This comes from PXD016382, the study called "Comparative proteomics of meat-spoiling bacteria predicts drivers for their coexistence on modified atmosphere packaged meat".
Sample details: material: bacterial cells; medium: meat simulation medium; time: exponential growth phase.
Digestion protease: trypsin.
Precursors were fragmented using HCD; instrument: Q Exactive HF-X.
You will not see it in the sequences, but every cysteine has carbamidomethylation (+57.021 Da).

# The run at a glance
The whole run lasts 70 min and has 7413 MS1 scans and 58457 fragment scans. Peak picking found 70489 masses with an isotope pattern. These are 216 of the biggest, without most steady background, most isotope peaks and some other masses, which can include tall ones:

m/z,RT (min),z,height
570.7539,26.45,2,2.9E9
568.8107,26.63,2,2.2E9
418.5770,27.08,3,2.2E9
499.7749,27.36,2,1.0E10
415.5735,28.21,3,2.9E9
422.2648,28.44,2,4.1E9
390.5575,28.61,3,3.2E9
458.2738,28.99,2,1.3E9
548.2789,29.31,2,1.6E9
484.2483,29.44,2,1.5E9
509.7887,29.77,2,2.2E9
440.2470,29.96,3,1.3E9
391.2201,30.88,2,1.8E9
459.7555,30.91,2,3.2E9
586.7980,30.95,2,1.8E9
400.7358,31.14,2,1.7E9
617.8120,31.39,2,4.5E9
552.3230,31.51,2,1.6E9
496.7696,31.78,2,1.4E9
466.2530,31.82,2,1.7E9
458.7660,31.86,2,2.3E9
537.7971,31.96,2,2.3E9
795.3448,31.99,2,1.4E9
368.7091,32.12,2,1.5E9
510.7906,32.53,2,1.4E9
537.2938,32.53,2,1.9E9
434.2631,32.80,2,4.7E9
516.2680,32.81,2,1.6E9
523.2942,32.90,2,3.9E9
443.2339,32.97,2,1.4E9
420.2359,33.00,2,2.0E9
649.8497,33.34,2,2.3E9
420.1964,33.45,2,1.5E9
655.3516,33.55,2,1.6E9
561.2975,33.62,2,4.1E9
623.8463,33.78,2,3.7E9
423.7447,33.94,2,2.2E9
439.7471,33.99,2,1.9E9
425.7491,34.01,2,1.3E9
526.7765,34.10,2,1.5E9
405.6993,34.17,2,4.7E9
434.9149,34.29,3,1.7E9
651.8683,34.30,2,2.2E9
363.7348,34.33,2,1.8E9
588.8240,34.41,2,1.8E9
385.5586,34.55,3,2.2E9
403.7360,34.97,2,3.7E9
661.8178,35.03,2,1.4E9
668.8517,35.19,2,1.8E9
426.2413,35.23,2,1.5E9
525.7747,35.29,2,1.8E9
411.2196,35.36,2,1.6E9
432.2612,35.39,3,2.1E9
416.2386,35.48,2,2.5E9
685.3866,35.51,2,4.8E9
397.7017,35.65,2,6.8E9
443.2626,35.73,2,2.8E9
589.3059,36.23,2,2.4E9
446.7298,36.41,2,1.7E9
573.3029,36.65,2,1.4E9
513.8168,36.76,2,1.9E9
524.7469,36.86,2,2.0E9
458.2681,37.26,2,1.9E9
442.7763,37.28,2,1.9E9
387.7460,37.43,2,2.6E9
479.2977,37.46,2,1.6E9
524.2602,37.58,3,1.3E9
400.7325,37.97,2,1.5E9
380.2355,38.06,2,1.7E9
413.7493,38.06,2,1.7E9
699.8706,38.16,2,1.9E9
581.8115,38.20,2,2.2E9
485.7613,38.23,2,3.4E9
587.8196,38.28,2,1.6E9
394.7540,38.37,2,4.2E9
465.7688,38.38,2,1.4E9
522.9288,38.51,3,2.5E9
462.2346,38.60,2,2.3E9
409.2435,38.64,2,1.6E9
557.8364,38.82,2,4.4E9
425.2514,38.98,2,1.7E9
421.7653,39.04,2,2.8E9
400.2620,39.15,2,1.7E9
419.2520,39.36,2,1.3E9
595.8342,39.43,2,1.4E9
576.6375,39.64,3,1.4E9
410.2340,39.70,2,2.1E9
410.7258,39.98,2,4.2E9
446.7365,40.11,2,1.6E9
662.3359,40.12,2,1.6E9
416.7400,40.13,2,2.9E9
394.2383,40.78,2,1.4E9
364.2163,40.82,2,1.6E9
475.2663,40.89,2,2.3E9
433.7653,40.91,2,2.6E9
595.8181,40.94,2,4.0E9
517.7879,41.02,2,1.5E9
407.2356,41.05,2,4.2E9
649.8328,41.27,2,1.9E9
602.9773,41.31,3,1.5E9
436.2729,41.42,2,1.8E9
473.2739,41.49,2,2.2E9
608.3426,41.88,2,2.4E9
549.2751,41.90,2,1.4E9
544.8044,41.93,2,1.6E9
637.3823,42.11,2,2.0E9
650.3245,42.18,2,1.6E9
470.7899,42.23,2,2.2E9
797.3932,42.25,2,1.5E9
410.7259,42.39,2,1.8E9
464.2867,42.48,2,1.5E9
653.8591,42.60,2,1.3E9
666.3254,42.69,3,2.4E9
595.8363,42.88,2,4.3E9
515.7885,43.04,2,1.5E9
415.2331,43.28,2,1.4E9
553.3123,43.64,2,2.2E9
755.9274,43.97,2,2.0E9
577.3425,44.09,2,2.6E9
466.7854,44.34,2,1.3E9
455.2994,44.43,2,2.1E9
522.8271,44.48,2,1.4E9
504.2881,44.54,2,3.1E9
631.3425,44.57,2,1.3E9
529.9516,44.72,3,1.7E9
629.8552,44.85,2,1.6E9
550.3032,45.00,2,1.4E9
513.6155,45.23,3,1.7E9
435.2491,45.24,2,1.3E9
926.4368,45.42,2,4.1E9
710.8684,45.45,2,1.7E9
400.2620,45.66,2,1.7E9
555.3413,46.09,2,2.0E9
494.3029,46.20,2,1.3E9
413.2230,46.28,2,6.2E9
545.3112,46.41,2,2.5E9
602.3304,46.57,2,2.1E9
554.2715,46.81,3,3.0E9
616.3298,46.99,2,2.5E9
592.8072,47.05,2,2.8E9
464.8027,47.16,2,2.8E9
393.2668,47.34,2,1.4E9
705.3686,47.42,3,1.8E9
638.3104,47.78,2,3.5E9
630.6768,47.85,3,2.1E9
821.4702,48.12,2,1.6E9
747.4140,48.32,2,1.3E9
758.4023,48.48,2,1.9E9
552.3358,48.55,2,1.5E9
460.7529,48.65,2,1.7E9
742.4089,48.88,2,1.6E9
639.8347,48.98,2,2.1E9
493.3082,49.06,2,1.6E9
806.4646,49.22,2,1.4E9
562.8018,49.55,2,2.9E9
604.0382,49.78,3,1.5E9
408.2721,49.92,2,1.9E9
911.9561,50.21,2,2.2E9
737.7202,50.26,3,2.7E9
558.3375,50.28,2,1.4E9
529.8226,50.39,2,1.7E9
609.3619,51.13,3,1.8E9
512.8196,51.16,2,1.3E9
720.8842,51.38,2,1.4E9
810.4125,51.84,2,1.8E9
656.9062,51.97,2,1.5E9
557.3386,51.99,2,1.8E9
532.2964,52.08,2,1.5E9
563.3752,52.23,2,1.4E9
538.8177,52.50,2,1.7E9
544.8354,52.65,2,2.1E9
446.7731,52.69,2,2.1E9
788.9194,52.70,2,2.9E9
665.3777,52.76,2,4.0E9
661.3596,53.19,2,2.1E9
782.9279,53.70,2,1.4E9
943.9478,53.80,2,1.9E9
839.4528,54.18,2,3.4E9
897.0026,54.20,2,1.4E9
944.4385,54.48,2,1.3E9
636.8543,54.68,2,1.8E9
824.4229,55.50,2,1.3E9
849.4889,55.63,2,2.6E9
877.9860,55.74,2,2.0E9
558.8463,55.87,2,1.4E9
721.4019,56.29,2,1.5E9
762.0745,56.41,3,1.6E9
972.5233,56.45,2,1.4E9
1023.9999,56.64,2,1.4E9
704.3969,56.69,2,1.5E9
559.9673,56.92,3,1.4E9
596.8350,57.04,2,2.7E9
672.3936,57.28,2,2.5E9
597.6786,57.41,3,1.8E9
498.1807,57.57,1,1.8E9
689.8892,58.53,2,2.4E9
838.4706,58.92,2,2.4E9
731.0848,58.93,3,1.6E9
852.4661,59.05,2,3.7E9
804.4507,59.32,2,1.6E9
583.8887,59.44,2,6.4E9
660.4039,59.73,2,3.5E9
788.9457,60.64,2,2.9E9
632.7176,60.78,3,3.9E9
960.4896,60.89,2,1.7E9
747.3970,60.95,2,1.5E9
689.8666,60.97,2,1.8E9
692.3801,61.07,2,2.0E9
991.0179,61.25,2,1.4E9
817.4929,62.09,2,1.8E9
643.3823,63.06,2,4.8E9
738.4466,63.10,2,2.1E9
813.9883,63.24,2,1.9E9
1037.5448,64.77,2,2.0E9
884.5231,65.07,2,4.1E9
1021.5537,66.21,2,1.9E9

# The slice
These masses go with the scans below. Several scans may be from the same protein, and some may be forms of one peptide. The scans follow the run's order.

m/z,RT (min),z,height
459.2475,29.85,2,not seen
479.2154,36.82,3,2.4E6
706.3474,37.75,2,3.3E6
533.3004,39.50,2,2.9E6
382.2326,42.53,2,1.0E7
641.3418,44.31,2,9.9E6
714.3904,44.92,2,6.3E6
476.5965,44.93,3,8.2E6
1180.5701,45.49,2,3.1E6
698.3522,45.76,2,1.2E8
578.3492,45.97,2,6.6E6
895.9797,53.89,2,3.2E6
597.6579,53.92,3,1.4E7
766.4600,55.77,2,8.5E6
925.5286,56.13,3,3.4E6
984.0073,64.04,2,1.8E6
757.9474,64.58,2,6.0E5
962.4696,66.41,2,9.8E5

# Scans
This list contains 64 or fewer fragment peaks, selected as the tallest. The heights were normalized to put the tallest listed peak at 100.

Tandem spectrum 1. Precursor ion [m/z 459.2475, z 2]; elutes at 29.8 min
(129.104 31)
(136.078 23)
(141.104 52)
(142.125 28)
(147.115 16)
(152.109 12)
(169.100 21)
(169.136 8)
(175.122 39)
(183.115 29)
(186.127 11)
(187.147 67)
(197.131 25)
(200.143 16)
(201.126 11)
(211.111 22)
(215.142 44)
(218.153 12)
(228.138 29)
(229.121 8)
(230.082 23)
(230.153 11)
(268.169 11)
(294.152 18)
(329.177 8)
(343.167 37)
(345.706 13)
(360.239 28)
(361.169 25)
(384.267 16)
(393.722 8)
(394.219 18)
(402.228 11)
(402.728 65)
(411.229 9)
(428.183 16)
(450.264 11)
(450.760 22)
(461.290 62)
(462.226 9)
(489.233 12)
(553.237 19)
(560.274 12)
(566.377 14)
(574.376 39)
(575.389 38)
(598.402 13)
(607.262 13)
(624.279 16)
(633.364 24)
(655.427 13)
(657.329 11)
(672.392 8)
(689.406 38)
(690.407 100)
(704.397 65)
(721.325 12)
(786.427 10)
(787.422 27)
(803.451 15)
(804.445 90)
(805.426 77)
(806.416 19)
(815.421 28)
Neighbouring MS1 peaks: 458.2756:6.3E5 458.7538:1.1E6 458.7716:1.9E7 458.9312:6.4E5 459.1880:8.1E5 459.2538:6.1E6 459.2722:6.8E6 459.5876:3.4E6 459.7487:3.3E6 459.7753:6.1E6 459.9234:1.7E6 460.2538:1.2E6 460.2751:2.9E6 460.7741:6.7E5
Fragment ions: -
Assignment: not identified

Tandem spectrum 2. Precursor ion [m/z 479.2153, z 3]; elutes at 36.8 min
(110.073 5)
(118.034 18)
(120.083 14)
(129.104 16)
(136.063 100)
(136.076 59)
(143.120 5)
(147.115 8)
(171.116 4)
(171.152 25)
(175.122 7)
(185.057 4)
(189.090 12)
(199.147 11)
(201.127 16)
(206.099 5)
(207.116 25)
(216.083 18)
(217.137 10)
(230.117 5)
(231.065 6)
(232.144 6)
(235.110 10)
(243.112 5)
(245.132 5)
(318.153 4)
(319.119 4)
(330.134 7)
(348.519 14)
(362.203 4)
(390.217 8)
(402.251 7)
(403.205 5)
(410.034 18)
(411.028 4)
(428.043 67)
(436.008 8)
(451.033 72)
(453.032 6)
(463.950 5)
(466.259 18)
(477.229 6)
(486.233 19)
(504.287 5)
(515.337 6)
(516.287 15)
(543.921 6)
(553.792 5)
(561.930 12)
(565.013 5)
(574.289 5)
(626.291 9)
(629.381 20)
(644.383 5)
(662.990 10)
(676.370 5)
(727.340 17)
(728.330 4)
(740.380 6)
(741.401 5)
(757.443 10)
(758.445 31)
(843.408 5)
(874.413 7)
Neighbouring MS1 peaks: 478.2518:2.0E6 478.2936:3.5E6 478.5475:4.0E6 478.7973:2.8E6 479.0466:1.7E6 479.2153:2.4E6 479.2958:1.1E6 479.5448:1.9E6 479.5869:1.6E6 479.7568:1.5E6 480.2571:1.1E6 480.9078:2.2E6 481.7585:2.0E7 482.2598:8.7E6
Fragment ions:
mz,ion
175.12,y1
232.14,y2
466.26,y4
626.29,y5
727.34,y6
874.41,y7
486.23,y8^2+
235.11,b2
477.23,y8-H2O^2+
207.12,a2
110.07,immonium H
120.08,immonium F
136.08,immonium Y
Assignment: YADDPFTCPHGR (98%)
Protein: DNA mismatch repair protein MutL (mutL, A0A2X0S420)

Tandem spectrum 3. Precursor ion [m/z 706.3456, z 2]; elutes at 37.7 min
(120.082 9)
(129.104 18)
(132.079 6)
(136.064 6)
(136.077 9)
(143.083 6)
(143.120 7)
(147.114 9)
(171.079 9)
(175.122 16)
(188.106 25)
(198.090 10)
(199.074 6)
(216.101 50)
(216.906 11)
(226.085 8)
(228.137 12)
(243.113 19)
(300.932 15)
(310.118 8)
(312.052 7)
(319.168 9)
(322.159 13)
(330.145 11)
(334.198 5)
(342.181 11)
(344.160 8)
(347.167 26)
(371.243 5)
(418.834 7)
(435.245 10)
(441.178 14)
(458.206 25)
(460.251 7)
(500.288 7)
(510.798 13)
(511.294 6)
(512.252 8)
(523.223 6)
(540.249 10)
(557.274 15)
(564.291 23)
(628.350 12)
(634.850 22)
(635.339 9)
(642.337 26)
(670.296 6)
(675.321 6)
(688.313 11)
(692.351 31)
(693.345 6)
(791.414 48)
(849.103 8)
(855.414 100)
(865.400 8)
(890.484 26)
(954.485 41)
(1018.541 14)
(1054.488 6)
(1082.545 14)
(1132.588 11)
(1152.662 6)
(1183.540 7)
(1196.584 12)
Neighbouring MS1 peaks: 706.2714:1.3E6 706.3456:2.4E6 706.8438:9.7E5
Fragment ions:
mz,ion
175.12,y1
322.16,y2
435.25,y3
564.29,y4
692.35,y5
855.41,y6
954.49,y7
1082.55,y8
1196.58,y9
216.10,b2
330.15,b3
458.21,b4
557.27,b5
371.24,y3-CH4SO
500.29,y4-CH4SO
628.35,y5-CH4SO
675.32,y5-NH3
791.41,y6-CH4SO
890.48,y7-CH4SO
1018.54,y8-CH4SO
1132.59,y9-CH4SO
198.09,b2-H2O
199.07,b2-NH3
441.18,b4-NH3
540.25,b5-NH3
188.11,a2
228.14,internal-QV
243.11,internal-NQ
342.18,internal-NQV
344.16,internal-TNQ
136.08,immonium Y
Assignment: NTNQVYQEIM[+15.9949]R (99%)
Protein: ABC transporter ATP-binding protein (CNY62_03795, A0A1D2LNX3)

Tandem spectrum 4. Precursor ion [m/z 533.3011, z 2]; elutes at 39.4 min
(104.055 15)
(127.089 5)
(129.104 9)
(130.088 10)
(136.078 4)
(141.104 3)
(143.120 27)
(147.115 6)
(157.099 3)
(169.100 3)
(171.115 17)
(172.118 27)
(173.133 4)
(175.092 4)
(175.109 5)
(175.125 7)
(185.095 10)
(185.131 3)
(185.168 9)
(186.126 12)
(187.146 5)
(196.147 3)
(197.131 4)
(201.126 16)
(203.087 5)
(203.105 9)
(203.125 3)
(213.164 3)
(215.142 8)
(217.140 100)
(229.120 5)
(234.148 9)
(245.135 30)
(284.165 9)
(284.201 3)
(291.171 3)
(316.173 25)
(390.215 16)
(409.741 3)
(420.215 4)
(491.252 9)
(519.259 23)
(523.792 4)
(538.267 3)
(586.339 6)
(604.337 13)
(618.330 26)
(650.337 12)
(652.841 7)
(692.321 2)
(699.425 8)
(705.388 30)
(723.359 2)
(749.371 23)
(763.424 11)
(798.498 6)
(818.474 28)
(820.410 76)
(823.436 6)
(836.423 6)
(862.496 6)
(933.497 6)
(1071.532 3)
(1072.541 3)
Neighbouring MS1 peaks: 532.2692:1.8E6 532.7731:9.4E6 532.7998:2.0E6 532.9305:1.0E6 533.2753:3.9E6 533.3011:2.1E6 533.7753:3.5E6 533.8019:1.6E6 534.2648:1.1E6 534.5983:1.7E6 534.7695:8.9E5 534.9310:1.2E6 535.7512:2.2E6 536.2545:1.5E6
Fragment ions:
mz,ion
650.34,y5
763.42,y6
862.50,y7
203.11,b2
519.26,y4-NH3
185.10,b2-H2O
284.17,b3-H2O
175.11,a2
523.79,precursor-H2O^2+
104.06,immonium M
Assignment: TTVINM[+15.9949]ITR with an M+1 precursor (30%); another sequence or form (70%)
Protein: ABC transporter ATP-binding protein (CNY62_03795, A0A1D2LNX3), if the peptide is right

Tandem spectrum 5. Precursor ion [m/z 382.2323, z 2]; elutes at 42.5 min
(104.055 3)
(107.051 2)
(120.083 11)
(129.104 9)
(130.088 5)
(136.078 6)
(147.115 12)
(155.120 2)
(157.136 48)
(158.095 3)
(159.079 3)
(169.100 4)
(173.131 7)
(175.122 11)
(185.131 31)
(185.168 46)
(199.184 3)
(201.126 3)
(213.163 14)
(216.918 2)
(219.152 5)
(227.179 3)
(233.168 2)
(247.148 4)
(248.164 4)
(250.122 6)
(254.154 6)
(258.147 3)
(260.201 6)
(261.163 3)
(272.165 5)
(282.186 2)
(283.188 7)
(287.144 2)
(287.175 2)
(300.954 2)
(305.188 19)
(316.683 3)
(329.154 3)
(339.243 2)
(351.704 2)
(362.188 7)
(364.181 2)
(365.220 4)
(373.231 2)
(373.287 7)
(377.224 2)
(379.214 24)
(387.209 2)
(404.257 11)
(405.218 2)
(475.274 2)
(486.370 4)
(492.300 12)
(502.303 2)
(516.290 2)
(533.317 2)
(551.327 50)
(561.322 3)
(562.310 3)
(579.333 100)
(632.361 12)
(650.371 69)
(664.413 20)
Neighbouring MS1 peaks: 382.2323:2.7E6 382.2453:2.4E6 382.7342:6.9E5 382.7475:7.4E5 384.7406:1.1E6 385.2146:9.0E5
Fragment ions:
mz,ion
175.12,y1
379.21,y3
492.30,y4
579.33,y5
650.37,y6
185.13,b2
272.17,b3
158.10,y1-NH3
362.19,y3-NH3
475.27,y4-NH3
561.32,y5-H2O
562.31,y5-NH3
632.36,y6-H2O
316.68,y6-H2O^2+
254.15,b3-H2O
157.14,a2
373.23,precursor-H2O^2+
159.08,internal-AS
173.13,internal-SL-CO
201.13,internal-SL
258.15,internal-SLG
405.22,internal-SLGF
120.08,immonium F
Assignment: IASLGFR (99%)
Protein: DNA mismatch repair protein MutL (mutL, A0A2X0S420)

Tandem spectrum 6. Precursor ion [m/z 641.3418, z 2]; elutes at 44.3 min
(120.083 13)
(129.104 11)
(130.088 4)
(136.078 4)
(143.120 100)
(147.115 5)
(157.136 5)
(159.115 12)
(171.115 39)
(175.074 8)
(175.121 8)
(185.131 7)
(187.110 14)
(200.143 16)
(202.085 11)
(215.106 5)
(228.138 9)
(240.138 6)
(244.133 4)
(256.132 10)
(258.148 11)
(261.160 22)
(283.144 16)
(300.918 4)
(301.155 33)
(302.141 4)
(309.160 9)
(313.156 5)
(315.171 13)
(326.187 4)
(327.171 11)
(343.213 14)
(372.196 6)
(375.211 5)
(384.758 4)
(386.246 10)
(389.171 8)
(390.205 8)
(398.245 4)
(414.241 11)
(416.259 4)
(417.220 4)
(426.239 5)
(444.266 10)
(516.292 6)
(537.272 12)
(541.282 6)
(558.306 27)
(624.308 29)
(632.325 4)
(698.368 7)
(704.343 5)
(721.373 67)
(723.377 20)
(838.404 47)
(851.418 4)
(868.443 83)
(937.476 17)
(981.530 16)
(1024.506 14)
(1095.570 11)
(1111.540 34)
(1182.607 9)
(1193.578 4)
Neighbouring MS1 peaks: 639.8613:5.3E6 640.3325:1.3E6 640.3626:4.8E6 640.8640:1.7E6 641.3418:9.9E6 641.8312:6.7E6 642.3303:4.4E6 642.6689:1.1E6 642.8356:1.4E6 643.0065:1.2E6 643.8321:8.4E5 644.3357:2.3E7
Fragment ions:
mz,ion
175.12,y1
343.21,y3
444.27,y4
558.31,y5
721.37,y6
868.44,y7
981.53,y8
1095.57,y9
1182.61,y10
187.11,b2
301.16,b3
414.24,b4
326.19,y3-NH3
541.28,y5-NH3
704.34,y6-NH3
851.42,y7-NH3
283.14,b3-H2O
159.12,a2
386.25,a4
200.14,internal-NL-CO
202.09,internal-SN
228.14,internal-NL
313.16,internal-NTP
315.17,internal-SNL
120.08,immonium F
136.08,immonium Y
Assignment: VSNLFYNTPAR (99%)
Protein: DNA mismatch repair protein MutL (mutL, A0A2X0S420)
Further peaks fit a co-eluting peptide: GISSVDVSFENK, charge 2, m/z 641.33; its peaks: y1 147.12, b2 171.12, b3 258.15, y2 261.16, y3 390.21, y4 537.27, y5 624.31, y6 723.38, y7 838.40, y8 937.48, y9 1024.51, y10 1111.54

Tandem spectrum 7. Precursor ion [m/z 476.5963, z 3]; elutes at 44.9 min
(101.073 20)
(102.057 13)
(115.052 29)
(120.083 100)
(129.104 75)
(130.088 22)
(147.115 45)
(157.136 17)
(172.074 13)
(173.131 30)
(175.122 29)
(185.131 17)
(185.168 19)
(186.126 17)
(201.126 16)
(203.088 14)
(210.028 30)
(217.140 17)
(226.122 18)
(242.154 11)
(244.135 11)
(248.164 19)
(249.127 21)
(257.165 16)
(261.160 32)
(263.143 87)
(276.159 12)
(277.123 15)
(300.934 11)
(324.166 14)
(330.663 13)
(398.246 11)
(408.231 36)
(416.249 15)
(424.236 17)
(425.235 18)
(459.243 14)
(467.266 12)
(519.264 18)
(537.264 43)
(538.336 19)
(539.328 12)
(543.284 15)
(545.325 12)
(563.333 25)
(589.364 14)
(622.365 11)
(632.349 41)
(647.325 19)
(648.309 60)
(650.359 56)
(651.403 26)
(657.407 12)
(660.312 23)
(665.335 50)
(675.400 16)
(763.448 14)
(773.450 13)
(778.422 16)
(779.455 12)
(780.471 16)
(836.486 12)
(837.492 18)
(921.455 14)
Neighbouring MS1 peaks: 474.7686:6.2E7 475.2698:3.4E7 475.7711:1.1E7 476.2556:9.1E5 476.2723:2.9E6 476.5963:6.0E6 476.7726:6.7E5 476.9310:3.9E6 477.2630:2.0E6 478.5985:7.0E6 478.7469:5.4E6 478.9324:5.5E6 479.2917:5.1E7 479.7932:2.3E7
Fragment ions:
mz,ion
147.12,y1
261.16,y2
408.23,y3
665.34,y5
778.42,y6
563.33,b5
650.36,b6
763.45,b7
129.10,y1-H2O
130.09,y1-NH3
244.14,y2-NH3
519.26,y4-H2O
647.33,y5-H2O
648.31,y5-NH3
324.17,y5-H2O^2+
398.25,b4-H2O
632.35,b6-H2O
622.37,a6
101.07,immonium Q
102.06,immonium E
120.08,immonium F
Assignment: KVTSFSLQEFNK (99%)
Protein: ABC transporter ATP-binding protein (CNY62_03795, A0A1D2LNX3)

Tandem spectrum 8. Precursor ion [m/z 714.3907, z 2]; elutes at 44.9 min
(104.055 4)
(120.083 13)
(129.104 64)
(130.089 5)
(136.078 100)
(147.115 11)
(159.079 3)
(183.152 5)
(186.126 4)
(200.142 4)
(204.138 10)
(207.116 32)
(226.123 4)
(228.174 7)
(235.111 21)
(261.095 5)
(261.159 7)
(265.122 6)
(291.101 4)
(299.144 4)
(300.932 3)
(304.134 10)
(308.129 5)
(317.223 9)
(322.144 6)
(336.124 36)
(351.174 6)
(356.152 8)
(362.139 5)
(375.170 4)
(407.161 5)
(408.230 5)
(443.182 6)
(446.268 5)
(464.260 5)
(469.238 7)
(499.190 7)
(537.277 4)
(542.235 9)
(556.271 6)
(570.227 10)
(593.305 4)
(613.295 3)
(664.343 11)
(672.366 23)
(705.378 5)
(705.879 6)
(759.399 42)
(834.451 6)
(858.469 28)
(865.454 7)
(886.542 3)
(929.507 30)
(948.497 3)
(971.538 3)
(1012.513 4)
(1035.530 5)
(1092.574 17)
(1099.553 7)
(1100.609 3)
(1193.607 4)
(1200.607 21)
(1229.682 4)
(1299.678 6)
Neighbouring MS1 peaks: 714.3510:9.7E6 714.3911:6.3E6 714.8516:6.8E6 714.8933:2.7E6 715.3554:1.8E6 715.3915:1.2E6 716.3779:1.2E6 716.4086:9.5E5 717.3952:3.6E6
The same neutral mass as scan 7, in a different charge state and at about the same time. Recurring here: scan 7's y1, y2 and y3.
Fragment ions:
mz,ion
147.12,y1
261.16,y2
408.23,y3
537.28,y4
865.45,y7
1099.55,y9
1200.61,y10
1299.68,y11
228.17,b2
129.10,y1-H2O
130.09,y1-NH3
705.88,precursor-NH3^2+
120.08,immonium F
Assignment: KVTSFSLQEFNK (90%)
Protein: ABC transporter ATP-binding protein (CNY62_03795, A0A1D2LNX3)
Further peaks fit a co-eluting peptide: DGYYAVSPEEIGK, charge 2, m/z 714.35; its peaks: y2 204.14, y3 317.22, b3 336.12, y4 446.27, b4 499.19, b5 570.23, y6 672.37, y7 759.40, y8 858.47, y9 929.51, y10 1092.57

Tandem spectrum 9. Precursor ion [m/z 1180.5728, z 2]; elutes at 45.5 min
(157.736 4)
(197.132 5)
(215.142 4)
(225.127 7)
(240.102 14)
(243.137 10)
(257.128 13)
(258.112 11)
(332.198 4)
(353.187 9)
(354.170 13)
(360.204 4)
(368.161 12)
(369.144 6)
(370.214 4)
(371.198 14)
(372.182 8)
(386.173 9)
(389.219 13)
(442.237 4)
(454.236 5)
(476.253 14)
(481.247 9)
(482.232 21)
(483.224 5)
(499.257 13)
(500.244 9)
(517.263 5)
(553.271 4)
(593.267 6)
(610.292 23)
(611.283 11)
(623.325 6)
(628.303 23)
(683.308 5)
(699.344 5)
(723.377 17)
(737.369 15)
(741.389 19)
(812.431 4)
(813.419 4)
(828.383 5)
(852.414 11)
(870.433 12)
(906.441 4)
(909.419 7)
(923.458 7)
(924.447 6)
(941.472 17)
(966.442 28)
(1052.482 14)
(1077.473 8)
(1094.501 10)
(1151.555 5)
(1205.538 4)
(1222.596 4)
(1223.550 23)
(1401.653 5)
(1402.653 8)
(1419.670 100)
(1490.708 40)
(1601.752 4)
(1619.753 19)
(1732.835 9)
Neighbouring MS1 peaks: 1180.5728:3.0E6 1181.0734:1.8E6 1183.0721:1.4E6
Fragment ions:
mz,ion
332.20,y3
389.22,y4
476.25,y5
623.33,y6
737.37,y7
909.42,y9
966.44,y10
1094.50,y11
1223.55,y12
1419.67,y14
1490.71,y15
1619.75,y16
1732.84,y17
243.14,b2
372.18,b3
500.24,b4
628.30,b5
741.39,b6
870.43,b7
941.47,b8
1077.47,y11-NH3
1205.54,y12-H2O
1401.65,y14-H2O
1402.65,y14-NH3
1601.75,y16-H2O
225.13,b2-H2O
354.17,b3-H2O
482.23,b4-H2O
610.29,b5-H2O
723.38,b6-H2O
923.46,b8-H2O
924.45,b8-NH3
215.14,a2
197.13,internal-PV
240.10,internal-EQ-H2O
257.13,internal-QQ
258.11,internal-EQ
353.19,internal-LEQ-H2O
368.16,internal-EQQ-H2O
370.21,internal-QQL
371.20,internal-LEQ
386.17,internal-EQQ
442.24,internal-QLEA
454.24,internal-PVEQ
499.26,internal-LEQQ
Assignment: ELEQQLEAPVEQGGDNFSGGQK (99%)
Protein: ABC transporter ATP-binding protein (CNY62_03795, A0A1D2LNX3)

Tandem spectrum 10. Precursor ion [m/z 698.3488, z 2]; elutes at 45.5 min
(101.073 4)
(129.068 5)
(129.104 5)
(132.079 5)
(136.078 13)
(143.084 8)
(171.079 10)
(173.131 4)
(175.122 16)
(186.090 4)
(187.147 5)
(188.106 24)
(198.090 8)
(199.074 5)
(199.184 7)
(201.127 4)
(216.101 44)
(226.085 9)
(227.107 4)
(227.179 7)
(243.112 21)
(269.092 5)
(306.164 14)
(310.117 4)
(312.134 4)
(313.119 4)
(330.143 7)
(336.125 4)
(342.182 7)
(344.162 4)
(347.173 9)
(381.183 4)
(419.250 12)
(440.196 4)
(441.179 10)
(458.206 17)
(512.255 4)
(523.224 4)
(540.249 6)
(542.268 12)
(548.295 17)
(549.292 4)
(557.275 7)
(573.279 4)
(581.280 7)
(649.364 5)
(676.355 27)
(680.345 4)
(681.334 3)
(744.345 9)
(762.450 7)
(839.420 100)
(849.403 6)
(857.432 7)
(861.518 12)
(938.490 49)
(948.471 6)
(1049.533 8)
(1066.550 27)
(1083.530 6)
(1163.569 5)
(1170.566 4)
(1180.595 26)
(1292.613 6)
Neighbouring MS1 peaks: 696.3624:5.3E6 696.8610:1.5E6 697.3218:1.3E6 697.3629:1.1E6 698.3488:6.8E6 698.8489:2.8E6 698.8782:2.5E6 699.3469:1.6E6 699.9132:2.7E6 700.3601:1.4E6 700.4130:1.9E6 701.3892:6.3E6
Compared with scan 3, this peptide measures about 15.99 Da lighter. Recurring here: that scan's b2, b3, b4, b5 and y1. Moved by the same mass: scan 3's y2 to 306.16, y3 to 419.25, y4 to 548.30, y5 to 676.36, y6 to 839.42.
Fragment ions:
mz,ion
175.12,y1
306.16,y2
419.25,y3
548.30,y4
676.36,y5
839.42,y6
938.49,y7
1066.55,y8
1180.60,y9
216.10,b2
330.14,b3
458.21,b4
557.28,b5
1049.53,y8-NH3
1163.57,y9-NH3
198.09,b2-H2O
199.07,b2-NH3
312.13,b3-H2O
313.12,b3-NH3
440.20,b4-H2O
441.18,b4-NH3
540.25,b5-NH3
188.11,a2
243.11,internal-NQ
342.18,internal-NQV
344.16,internal-TNQ
101.07,immonium Q
136.08,immonium Y
Assignment: NTNQVYQEIMR (99%)
Protein: ABC transporter ATP-binding protein (CNY62_03795, A0A1D2LNX3)
Further peaks fit a co-eluting peptide: YGDTVVLTASVGSK, charge 2, m/z 698.88; its peaks: b3 336.13, y7 649.36, y8 762.45, y9 861.52

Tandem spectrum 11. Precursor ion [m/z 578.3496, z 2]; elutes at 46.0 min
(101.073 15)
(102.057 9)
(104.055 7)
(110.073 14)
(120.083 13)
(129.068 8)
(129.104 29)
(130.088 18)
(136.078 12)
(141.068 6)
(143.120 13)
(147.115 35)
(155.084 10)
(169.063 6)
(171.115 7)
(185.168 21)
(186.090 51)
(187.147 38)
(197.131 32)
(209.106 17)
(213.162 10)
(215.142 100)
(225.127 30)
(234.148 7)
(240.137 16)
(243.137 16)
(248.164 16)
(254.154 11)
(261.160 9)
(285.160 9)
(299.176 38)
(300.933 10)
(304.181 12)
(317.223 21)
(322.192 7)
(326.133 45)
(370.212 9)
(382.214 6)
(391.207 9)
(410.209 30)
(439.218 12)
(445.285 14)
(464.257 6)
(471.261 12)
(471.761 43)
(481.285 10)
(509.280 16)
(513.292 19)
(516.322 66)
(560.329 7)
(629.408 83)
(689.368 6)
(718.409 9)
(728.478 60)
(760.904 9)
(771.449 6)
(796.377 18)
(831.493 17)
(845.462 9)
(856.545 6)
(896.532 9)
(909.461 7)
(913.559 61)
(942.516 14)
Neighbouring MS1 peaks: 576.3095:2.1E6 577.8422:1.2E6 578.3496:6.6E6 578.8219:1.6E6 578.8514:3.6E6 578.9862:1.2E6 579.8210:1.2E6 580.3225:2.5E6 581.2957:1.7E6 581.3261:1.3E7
Fragment ions:
mz,ion
147.12,y1
317.22,y3
445.29,y4
516.32,y5
629.41,y6
728.48,y7
856.55,y8
913.56,y9
243.14,b2
129.10,y1-H2O
130.09,y1-NH3
896.53,y9-NH3
225.13,b2-H2O
410.21,b4-H2O
509.28,b5-H2O
102.06,a1
215.14,a2
143.12,internal-LG-CO
171.12,internal-LG
185.17,internal-VI-CO
186.09,internal-GQ
213.16,internal-VI
285.16,internal-GQV
299.18,internal-LGQ
370.21,internal-IAQG
101.07,immonium Q
Assignment: ELGQVIAQGIK (99%)
Protein: DNA mismatch repair protein MutL (mutL, A0A2X0S420)

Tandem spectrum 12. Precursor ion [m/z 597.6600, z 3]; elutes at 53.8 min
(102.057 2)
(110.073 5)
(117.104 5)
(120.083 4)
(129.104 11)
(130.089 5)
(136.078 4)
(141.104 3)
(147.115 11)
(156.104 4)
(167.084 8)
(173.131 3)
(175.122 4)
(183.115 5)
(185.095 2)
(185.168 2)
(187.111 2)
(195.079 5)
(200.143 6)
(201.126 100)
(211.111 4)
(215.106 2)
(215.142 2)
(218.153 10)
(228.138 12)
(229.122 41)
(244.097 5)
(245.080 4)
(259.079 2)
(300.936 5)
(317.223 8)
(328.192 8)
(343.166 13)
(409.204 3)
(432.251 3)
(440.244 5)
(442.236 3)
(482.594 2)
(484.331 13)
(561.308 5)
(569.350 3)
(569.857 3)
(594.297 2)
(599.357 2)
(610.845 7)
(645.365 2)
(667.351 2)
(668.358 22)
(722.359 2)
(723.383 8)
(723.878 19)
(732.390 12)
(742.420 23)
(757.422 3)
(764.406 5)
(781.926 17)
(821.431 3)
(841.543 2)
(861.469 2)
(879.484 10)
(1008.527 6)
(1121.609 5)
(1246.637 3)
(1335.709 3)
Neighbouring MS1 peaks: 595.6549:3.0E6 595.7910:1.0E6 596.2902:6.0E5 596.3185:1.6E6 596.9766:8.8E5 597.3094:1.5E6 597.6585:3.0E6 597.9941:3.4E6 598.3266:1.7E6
Fragment ions:
mz,ion
147.12,y1
218.15,y2
317.22,y3
432.25,y4
645.37,y6
742.42,y7
879.48,y8
440.24,y8^2+
1008.53,y9
1121.61,y10
561.31,y10^2+
610.85,y11^2+
1335.71,y12
668.36,y12^2+
732.39,y13^2+
781.93,y14^2+
229.12,b2
328.19,b3
129.10,y1-H2O
130.09,y1-NH3
200.14,y2-H2O
861.47,y8-H2O
723.38,y13-H2O^2+
723.88,y13-NH3^2+
211.11,b2-H2O
201.13,a2
187.11,internal-DV-CO
215.11,internal-DV
228.14,internal-VQ
244.10,internal-QD
343.17,internal-VQD
442.24,internal-VQDV
102.06,immonium E
110.07,immonium H
Assignment: DIVQDVLEHPNVDVAK (99%)
Protein: DNA mismatch repair protein MutL (mutL, A0A2X0S420)

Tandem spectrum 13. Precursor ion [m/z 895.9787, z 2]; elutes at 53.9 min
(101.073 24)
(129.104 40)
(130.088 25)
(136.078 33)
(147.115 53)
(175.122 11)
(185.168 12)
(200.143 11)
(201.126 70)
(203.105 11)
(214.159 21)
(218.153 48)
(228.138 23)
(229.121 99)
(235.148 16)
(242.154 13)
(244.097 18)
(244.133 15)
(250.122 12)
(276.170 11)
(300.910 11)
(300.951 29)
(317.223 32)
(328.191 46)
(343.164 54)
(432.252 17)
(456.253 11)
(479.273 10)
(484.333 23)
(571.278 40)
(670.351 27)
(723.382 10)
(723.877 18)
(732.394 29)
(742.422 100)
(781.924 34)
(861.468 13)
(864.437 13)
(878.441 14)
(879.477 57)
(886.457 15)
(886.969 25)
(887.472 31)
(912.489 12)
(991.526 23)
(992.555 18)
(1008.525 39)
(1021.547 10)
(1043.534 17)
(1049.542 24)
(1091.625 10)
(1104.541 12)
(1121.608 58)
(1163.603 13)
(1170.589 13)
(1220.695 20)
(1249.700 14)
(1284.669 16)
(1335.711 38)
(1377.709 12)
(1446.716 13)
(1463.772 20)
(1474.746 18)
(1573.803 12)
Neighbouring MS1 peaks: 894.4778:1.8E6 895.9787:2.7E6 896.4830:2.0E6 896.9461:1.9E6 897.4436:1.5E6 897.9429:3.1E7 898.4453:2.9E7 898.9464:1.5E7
Same neutral mass as scan 12, at another charge and at about the same time. The peaks in common include that scan's y4, y7, y8, y9, y10, y12, y13^2+ and y14^2+.
Fragment ions:
mz,ion
147.12,y1
218.15,y2
317.22,y3
432.25,y4
742.42,y7
879.48,y8
1008.53,y9
1121.61,y10
1335.71,y12
1463.77,y13
732.39,y13^2+
781.92,y14^2+
229.12,b2
328.19,b3
456.25,b4
571.28,b5
670.35,b6
912.49,b8
1049.54,b9
1474.75,b13
1573.80,b14
129.10,y1-H2O
130.09,y1-NH3
200.14,y2-H2O
861.47,y8-H2O
723.38,y13-H2O^2+
723.88,y13-NH3^2+
201.13,a2
1021.55,a9
886.97,precursor-H2O^2+
887.47,precursor-NH3^2+
228.14,internal-VQ
244.10,internal-QD
343.16,internal-VQD
101.07,immonium Q
Assignment: DIVQDVLEHPNVDVAK (99%)
Protein: DNA mismatch repair protein MutL (mutL, A0A2X0S420)

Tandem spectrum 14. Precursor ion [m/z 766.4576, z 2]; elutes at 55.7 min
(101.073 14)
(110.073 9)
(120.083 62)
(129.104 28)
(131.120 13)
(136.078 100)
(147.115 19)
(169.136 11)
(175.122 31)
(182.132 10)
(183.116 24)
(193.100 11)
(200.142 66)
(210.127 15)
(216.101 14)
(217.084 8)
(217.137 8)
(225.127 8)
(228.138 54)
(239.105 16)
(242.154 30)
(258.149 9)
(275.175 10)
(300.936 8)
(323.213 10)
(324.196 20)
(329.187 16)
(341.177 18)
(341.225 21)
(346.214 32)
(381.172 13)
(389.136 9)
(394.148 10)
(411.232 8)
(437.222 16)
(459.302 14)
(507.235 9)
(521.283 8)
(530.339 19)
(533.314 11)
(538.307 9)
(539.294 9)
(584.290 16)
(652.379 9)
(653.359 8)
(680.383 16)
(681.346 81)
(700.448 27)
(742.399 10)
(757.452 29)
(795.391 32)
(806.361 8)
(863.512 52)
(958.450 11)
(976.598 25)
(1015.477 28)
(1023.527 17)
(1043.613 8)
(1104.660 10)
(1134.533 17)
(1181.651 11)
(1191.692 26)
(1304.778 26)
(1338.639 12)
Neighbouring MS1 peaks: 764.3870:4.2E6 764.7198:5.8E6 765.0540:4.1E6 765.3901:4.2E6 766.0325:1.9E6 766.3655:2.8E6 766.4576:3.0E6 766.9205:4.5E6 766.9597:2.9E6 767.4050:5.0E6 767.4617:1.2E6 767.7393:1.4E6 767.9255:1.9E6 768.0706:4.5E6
Fragment ions:
mz,ion
147.12,y1
275.18,y2
346.21,y3
459.30,y4
530.34,y5
700.45,y7
863.51,y8
976.60,y9
1104.66,y10
1191.69,y11
1304.78,y12
228.14,b2
341.23,b3
129.10,y1-H2O
258.15,y2-NH3
329.19,y3-NH3
210.13,b2-H2O
323.21,b3-H2O
324.20,b3-NH3
411.23,b4-NH3
538.31,b5-H2O
539.29,b5-NH3
652.38,b6-NH3
101.07,a1
200.14,a2
757.45,precursor-H2O^2+
216.10,internal-SQ
136.08,immonium Y
Assignment: QVLSQIYGLAIAQK (99%)
Protein: DNA mismatch repair protein MutL (mutL, A0A2X0S420)
Further peaks fit a co-eluting peptide: LQVTHYYNDFGYDPFFDR, charge 3, m/z 766.37; its peaks: y1 175.12, b2 242.15, y3 437.22, y4 584.29, y5 681.35, b6 742.40, b9 1134.53, b11 1338.64

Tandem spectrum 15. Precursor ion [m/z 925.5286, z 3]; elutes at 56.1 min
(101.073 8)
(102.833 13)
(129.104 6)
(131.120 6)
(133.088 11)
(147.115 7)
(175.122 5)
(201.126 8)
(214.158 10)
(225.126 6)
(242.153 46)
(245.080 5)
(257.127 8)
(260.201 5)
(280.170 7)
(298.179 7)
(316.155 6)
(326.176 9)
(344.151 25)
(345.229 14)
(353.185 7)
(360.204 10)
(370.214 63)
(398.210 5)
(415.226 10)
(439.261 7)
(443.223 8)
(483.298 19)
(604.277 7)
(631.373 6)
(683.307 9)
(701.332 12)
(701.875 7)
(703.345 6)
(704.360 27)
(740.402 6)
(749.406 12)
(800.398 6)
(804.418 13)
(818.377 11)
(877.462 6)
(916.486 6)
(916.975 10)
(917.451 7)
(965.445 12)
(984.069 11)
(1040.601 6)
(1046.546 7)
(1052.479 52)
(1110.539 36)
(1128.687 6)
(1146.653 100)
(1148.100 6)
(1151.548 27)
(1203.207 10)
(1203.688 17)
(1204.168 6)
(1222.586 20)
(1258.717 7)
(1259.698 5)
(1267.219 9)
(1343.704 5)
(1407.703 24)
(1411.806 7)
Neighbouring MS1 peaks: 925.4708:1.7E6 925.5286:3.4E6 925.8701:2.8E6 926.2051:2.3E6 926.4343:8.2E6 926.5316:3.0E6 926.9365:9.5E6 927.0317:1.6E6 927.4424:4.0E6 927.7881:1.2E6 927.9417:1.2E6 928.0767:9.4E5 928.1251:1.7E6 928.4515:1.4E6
Fragment ions:
mz,ion
147.12,y1
1411.81,y14
984.07,y19^2+
1040.60,y20^2+
1146.65,y22^2+
1203.21,y23^2+
1267.22,y24^2+
242.15,b2
370.21,b3
483.30,b4
129.10,y1-H2O
1258.72,y24-NH3^2+
225.13,b2-NH3
353.19,b3-NH3
214.16,a2
326.18,internal-LPD
439.26,internal-LPDI
101.07,immonium Q
Assignment: IQQLPDILSNQIAAGEVVERPASVVK (90%)
Protein: DNA mismatch repair protein MutL (mutL, A0A2X0S420)
Further peaks fit a co-eluting peptide: SLDEGQAVSFDVEDGQR, charge 2, m/z 926.43; its peaks: y1 175.12, b2 201.13, b3 316.16, y3 360.20, y5 604.28, y6 703.35, y7 818.38, y8 965.45, y9 1052.48, y10 1151.55, y11 1222.59

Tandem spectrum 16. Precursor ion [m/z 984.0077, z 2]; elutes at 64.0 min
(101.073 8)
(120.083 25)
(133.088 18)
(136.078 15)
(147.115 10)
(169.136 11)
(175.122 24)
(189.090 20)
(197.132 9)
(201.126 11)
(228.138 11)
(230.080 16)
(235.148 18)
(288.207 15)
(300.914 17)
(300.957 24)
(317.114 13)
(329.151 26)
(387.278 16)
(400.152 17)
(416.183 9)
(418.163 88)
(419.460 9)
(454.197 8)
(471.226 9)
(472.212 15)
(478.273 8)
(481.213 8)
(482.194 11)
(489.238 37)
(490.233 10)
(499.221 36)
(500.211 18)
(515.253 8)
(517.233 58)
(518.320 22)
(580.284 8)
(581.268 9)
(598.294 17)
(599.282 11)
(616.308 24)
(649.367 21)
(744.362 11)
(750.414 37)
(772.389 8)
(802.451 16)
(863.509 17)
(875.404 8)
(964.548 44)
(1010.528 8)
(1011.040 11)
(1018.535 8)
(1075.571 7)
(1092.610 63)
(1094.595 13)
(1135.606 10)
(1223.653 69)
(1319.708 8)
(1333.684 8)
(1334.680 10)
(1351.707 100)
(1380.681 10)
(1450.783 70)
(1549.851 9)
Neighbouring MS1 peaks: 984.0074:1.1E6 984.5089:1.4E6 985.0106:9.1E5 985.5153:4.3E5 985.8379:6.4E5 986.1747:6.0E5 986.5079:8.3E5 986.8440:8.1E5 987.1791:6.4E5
Fragment ions:
mz,ion
175.12,y1
288.21,y2
387.28,y3
518.32,y4
649.37,y5
750.41,y6
964.55,y8
1092.61,y9
1223.65,y10
1351.71,y11
1450.78,y12
1549.85,y13
189.09,b2
418.16,b4
517.23,b5
616.31,b6
744.36,b7
875.40,b8
1075.57,y9-NH3
1334.68,y11-NH3
400.15,b4-H2O
499.22,b5-H2O
500.21,b5-NH3
598.29,b6-H2O
599.28,b6-NH3
489.24,a5
228.14,internal-VQ
230.08,internal-ND
317.11,internal-SND
329.15,internal-NDV
416.18,internal-SNDV
101.07,immonium Q
Assignment: TSNDVVQMQTLTMMVLR (99%)
Protein: ABC transporter ATP-binding protein (CNY62_03795, A0A1D2LNX3)

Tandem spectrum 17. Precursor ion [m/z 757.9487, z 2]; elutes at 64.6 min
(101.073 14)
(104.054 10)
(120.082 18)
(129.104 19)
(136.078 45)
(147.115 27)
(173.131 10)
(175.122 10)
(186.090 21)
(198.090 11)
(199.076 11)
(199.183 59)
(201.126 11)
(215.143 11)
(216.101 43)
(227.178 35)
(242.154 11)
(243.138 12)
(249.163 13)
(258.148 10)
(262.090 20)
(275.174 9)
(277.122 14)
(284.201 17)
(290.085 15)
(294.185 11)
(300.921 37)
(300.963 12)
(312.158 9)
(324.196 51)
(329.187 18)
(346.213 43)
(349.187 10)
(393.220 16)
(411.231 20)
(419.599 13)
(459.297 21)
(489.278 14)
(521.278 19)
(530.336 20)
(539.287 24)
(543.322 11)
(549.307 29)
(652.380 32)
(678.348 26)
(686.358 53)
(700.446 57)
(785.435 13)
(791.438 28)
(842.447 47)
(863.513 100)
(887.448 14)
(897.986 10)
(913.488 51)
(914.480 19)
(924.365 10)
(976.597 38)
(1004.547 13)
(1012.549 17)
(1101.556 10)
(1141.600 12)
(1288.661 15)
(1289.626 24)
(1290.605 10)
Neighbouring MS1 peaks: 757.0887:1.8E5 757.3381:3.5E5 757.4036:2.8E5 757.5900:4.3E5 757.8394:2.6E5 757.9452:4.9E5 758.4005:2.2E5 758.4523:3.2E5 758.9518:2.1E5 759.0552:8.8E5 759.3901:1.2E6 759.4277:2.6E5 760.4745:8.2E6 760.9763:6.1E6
Compared with scan 14, the neutral mass is about 17.02 Da lighter. Shared peaks include scan 14's y1, y2, y3, y4, y5, y7, y8 and y9.
Fragment ions:
mz,ion
147.12,y1
275.17,y2
346.21,y3
459.30,y4
530.34,y5
700.45,y7
863.51,y8
976.60,y9
324.20,b3
411.23,b4
539.29,b5
652.38,b6
129.10,y1-H2O
258.15,y2-NH3
329.19,y3-NH3
393.22,b4-H2O
521.28,b5-H2O
242.15,internal-GLA
101.07,immonium Q
136.08,immonium Y
Assignment: [-17.0265]-QVLSQIYGLAIAQK (90%)
Protein: DNA mismatch repair protein MutL (mutL, A0A2X0S420)

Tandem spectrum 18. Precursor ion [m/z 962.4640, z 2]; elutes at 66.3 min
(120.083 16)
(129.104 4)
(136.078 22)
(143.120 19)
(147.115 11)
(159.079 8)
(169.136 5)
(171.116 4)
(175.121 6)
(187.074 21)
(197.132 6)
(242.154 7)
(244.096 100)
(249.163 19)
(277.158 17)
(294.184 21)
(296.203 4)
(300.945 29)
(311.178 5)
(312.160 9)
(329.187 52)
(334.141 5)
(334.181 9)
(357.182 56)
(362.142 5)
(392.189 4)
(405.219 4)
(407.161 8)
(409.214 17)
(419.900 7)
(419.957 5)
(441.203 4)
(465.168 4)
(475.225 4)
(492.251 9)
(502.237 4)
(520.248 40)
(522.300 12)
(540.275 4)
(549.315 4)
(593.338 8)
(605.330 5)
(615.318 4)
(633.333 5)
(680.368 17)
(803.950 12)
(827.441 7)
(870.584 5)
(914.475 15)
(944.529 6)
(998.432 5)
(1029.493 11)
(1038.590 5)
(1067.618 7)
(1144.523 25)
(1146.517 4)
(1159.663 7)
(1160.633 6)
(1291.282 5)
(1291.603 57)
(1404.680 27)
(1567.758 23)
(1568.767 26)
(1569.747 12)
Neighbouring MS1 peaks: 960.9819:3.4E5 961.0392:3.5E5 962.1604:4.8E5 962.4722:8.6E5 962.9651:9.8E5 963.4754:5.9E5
Fragment ions:
mz,ion
147.12,y1
294.18,y2
409.21,y3
522.30,y4
593.34,y5
680.37,y6
827.44,y7
914.48,y8
1144.52,y10
1291.60,y11
1404.68,y12
1567.76,y13
187.07,b2
244.10,b3
357.18,b4
520.25,b5
633.33,b6
129.10,y1-H2O
277.16,y2-NH3
392.19,y3-NH3
502.24,b5-H2O
615.32,b6-H2O
159.08,a2
329.19,a4
492.25,a5
143.12,internal-GI-CO
171.12,internal-GI
242.15,internal-AGI
334.18,internal-GIY
405.22,internal-AGIY
465.17,internal-FDDS
120.08,immonium F
136.08,immonium Y
1568.77,y13 iso1
Assignment: DAGIYIFDDSFSALDFK (90%)
Protein: ABC transporter ATP-binding protein (CNY62_03795, A0A1D2LNX3)

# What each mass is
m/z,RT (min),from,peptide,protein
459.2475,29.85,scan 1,unknown,-
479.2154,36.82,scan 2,YADDPFTCPHGR,mutL
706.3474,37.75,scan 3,NTNQVYQEIM[+15.9949]R,ABC transporter ATP-binding protein (A0A1D2LNX3)
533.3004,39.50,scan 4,TTVINM[+15.9949]ITR with an M+1 precursor (only a guess),"ABC transporter ATP-binding protein (A0A1D2LNX3), if the peptide is right"
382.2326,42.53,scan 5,IASLGFR,mutL
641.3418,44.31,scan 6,VSNLFYNTPAR,mutL
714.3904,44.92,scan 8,KVTSFSLQEFNK,ABC transporter ATP-binding protein (A0A1D2LNX3)
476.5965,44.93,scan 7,KVTSFSLQEFNK,ABC transporter ATP-binding protein (A0A1D2LNX3)
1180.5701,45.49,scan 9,ELEQQLEAPVEQGGDNFSGGQK,ABC transporter ATP-binding protein (A0A1D2LNX3)
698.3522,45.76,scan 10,NTNQVYQEIMR,ABC transporter ATP-binding protein (A0A1D2LNX3)
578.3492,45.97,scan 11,ELGQVIAQGIK,mutL
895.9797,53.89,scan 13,DIVQDVLEHPNVDVAK,mutL
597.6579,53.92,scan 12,DIVQDVLEHPNVDVAK,mutL
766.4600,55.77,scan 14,QVLSQIYGLAIAQK,mutL
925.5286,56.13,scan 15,IQQLPDILSNQIAAGEVVERPASVVK,mutL
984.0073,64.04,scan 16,TSNDVVQMQTLTMMVLR,ABC transporter ATP-binding protein (A0A1D2LNX3)
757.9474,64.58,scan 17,[-17.0265]-QVLSQIYGLAIAQK,mutL
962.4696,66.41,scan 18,DAGIYIFDDSFSALDFK,ABC transporter ATP-binding protein (A0A1D2LNX3)

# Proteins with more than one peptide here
- Scans 2, 5, 6, 11, 12, 13, 14, 15 and 17: 7 peptides of DNA mismatch repair protein MutL (mutL, A0A2X0S420). These scans cover residues 5-30, 91-97, 146-156, 206-219, 312-322, 539-554 and 589-600 of its 619 residues.
- Scans 3, 7, 8, 9, 10, 16 and 18: 5 peptides of ABC transporter ATP-binding protein (CNY62_03795, A0A1D2LNX3). These scans cover residues 95-106, 116-132, 453-474, 486-502 and 555-565 of its 574 residues. Scan 4 may belong here too.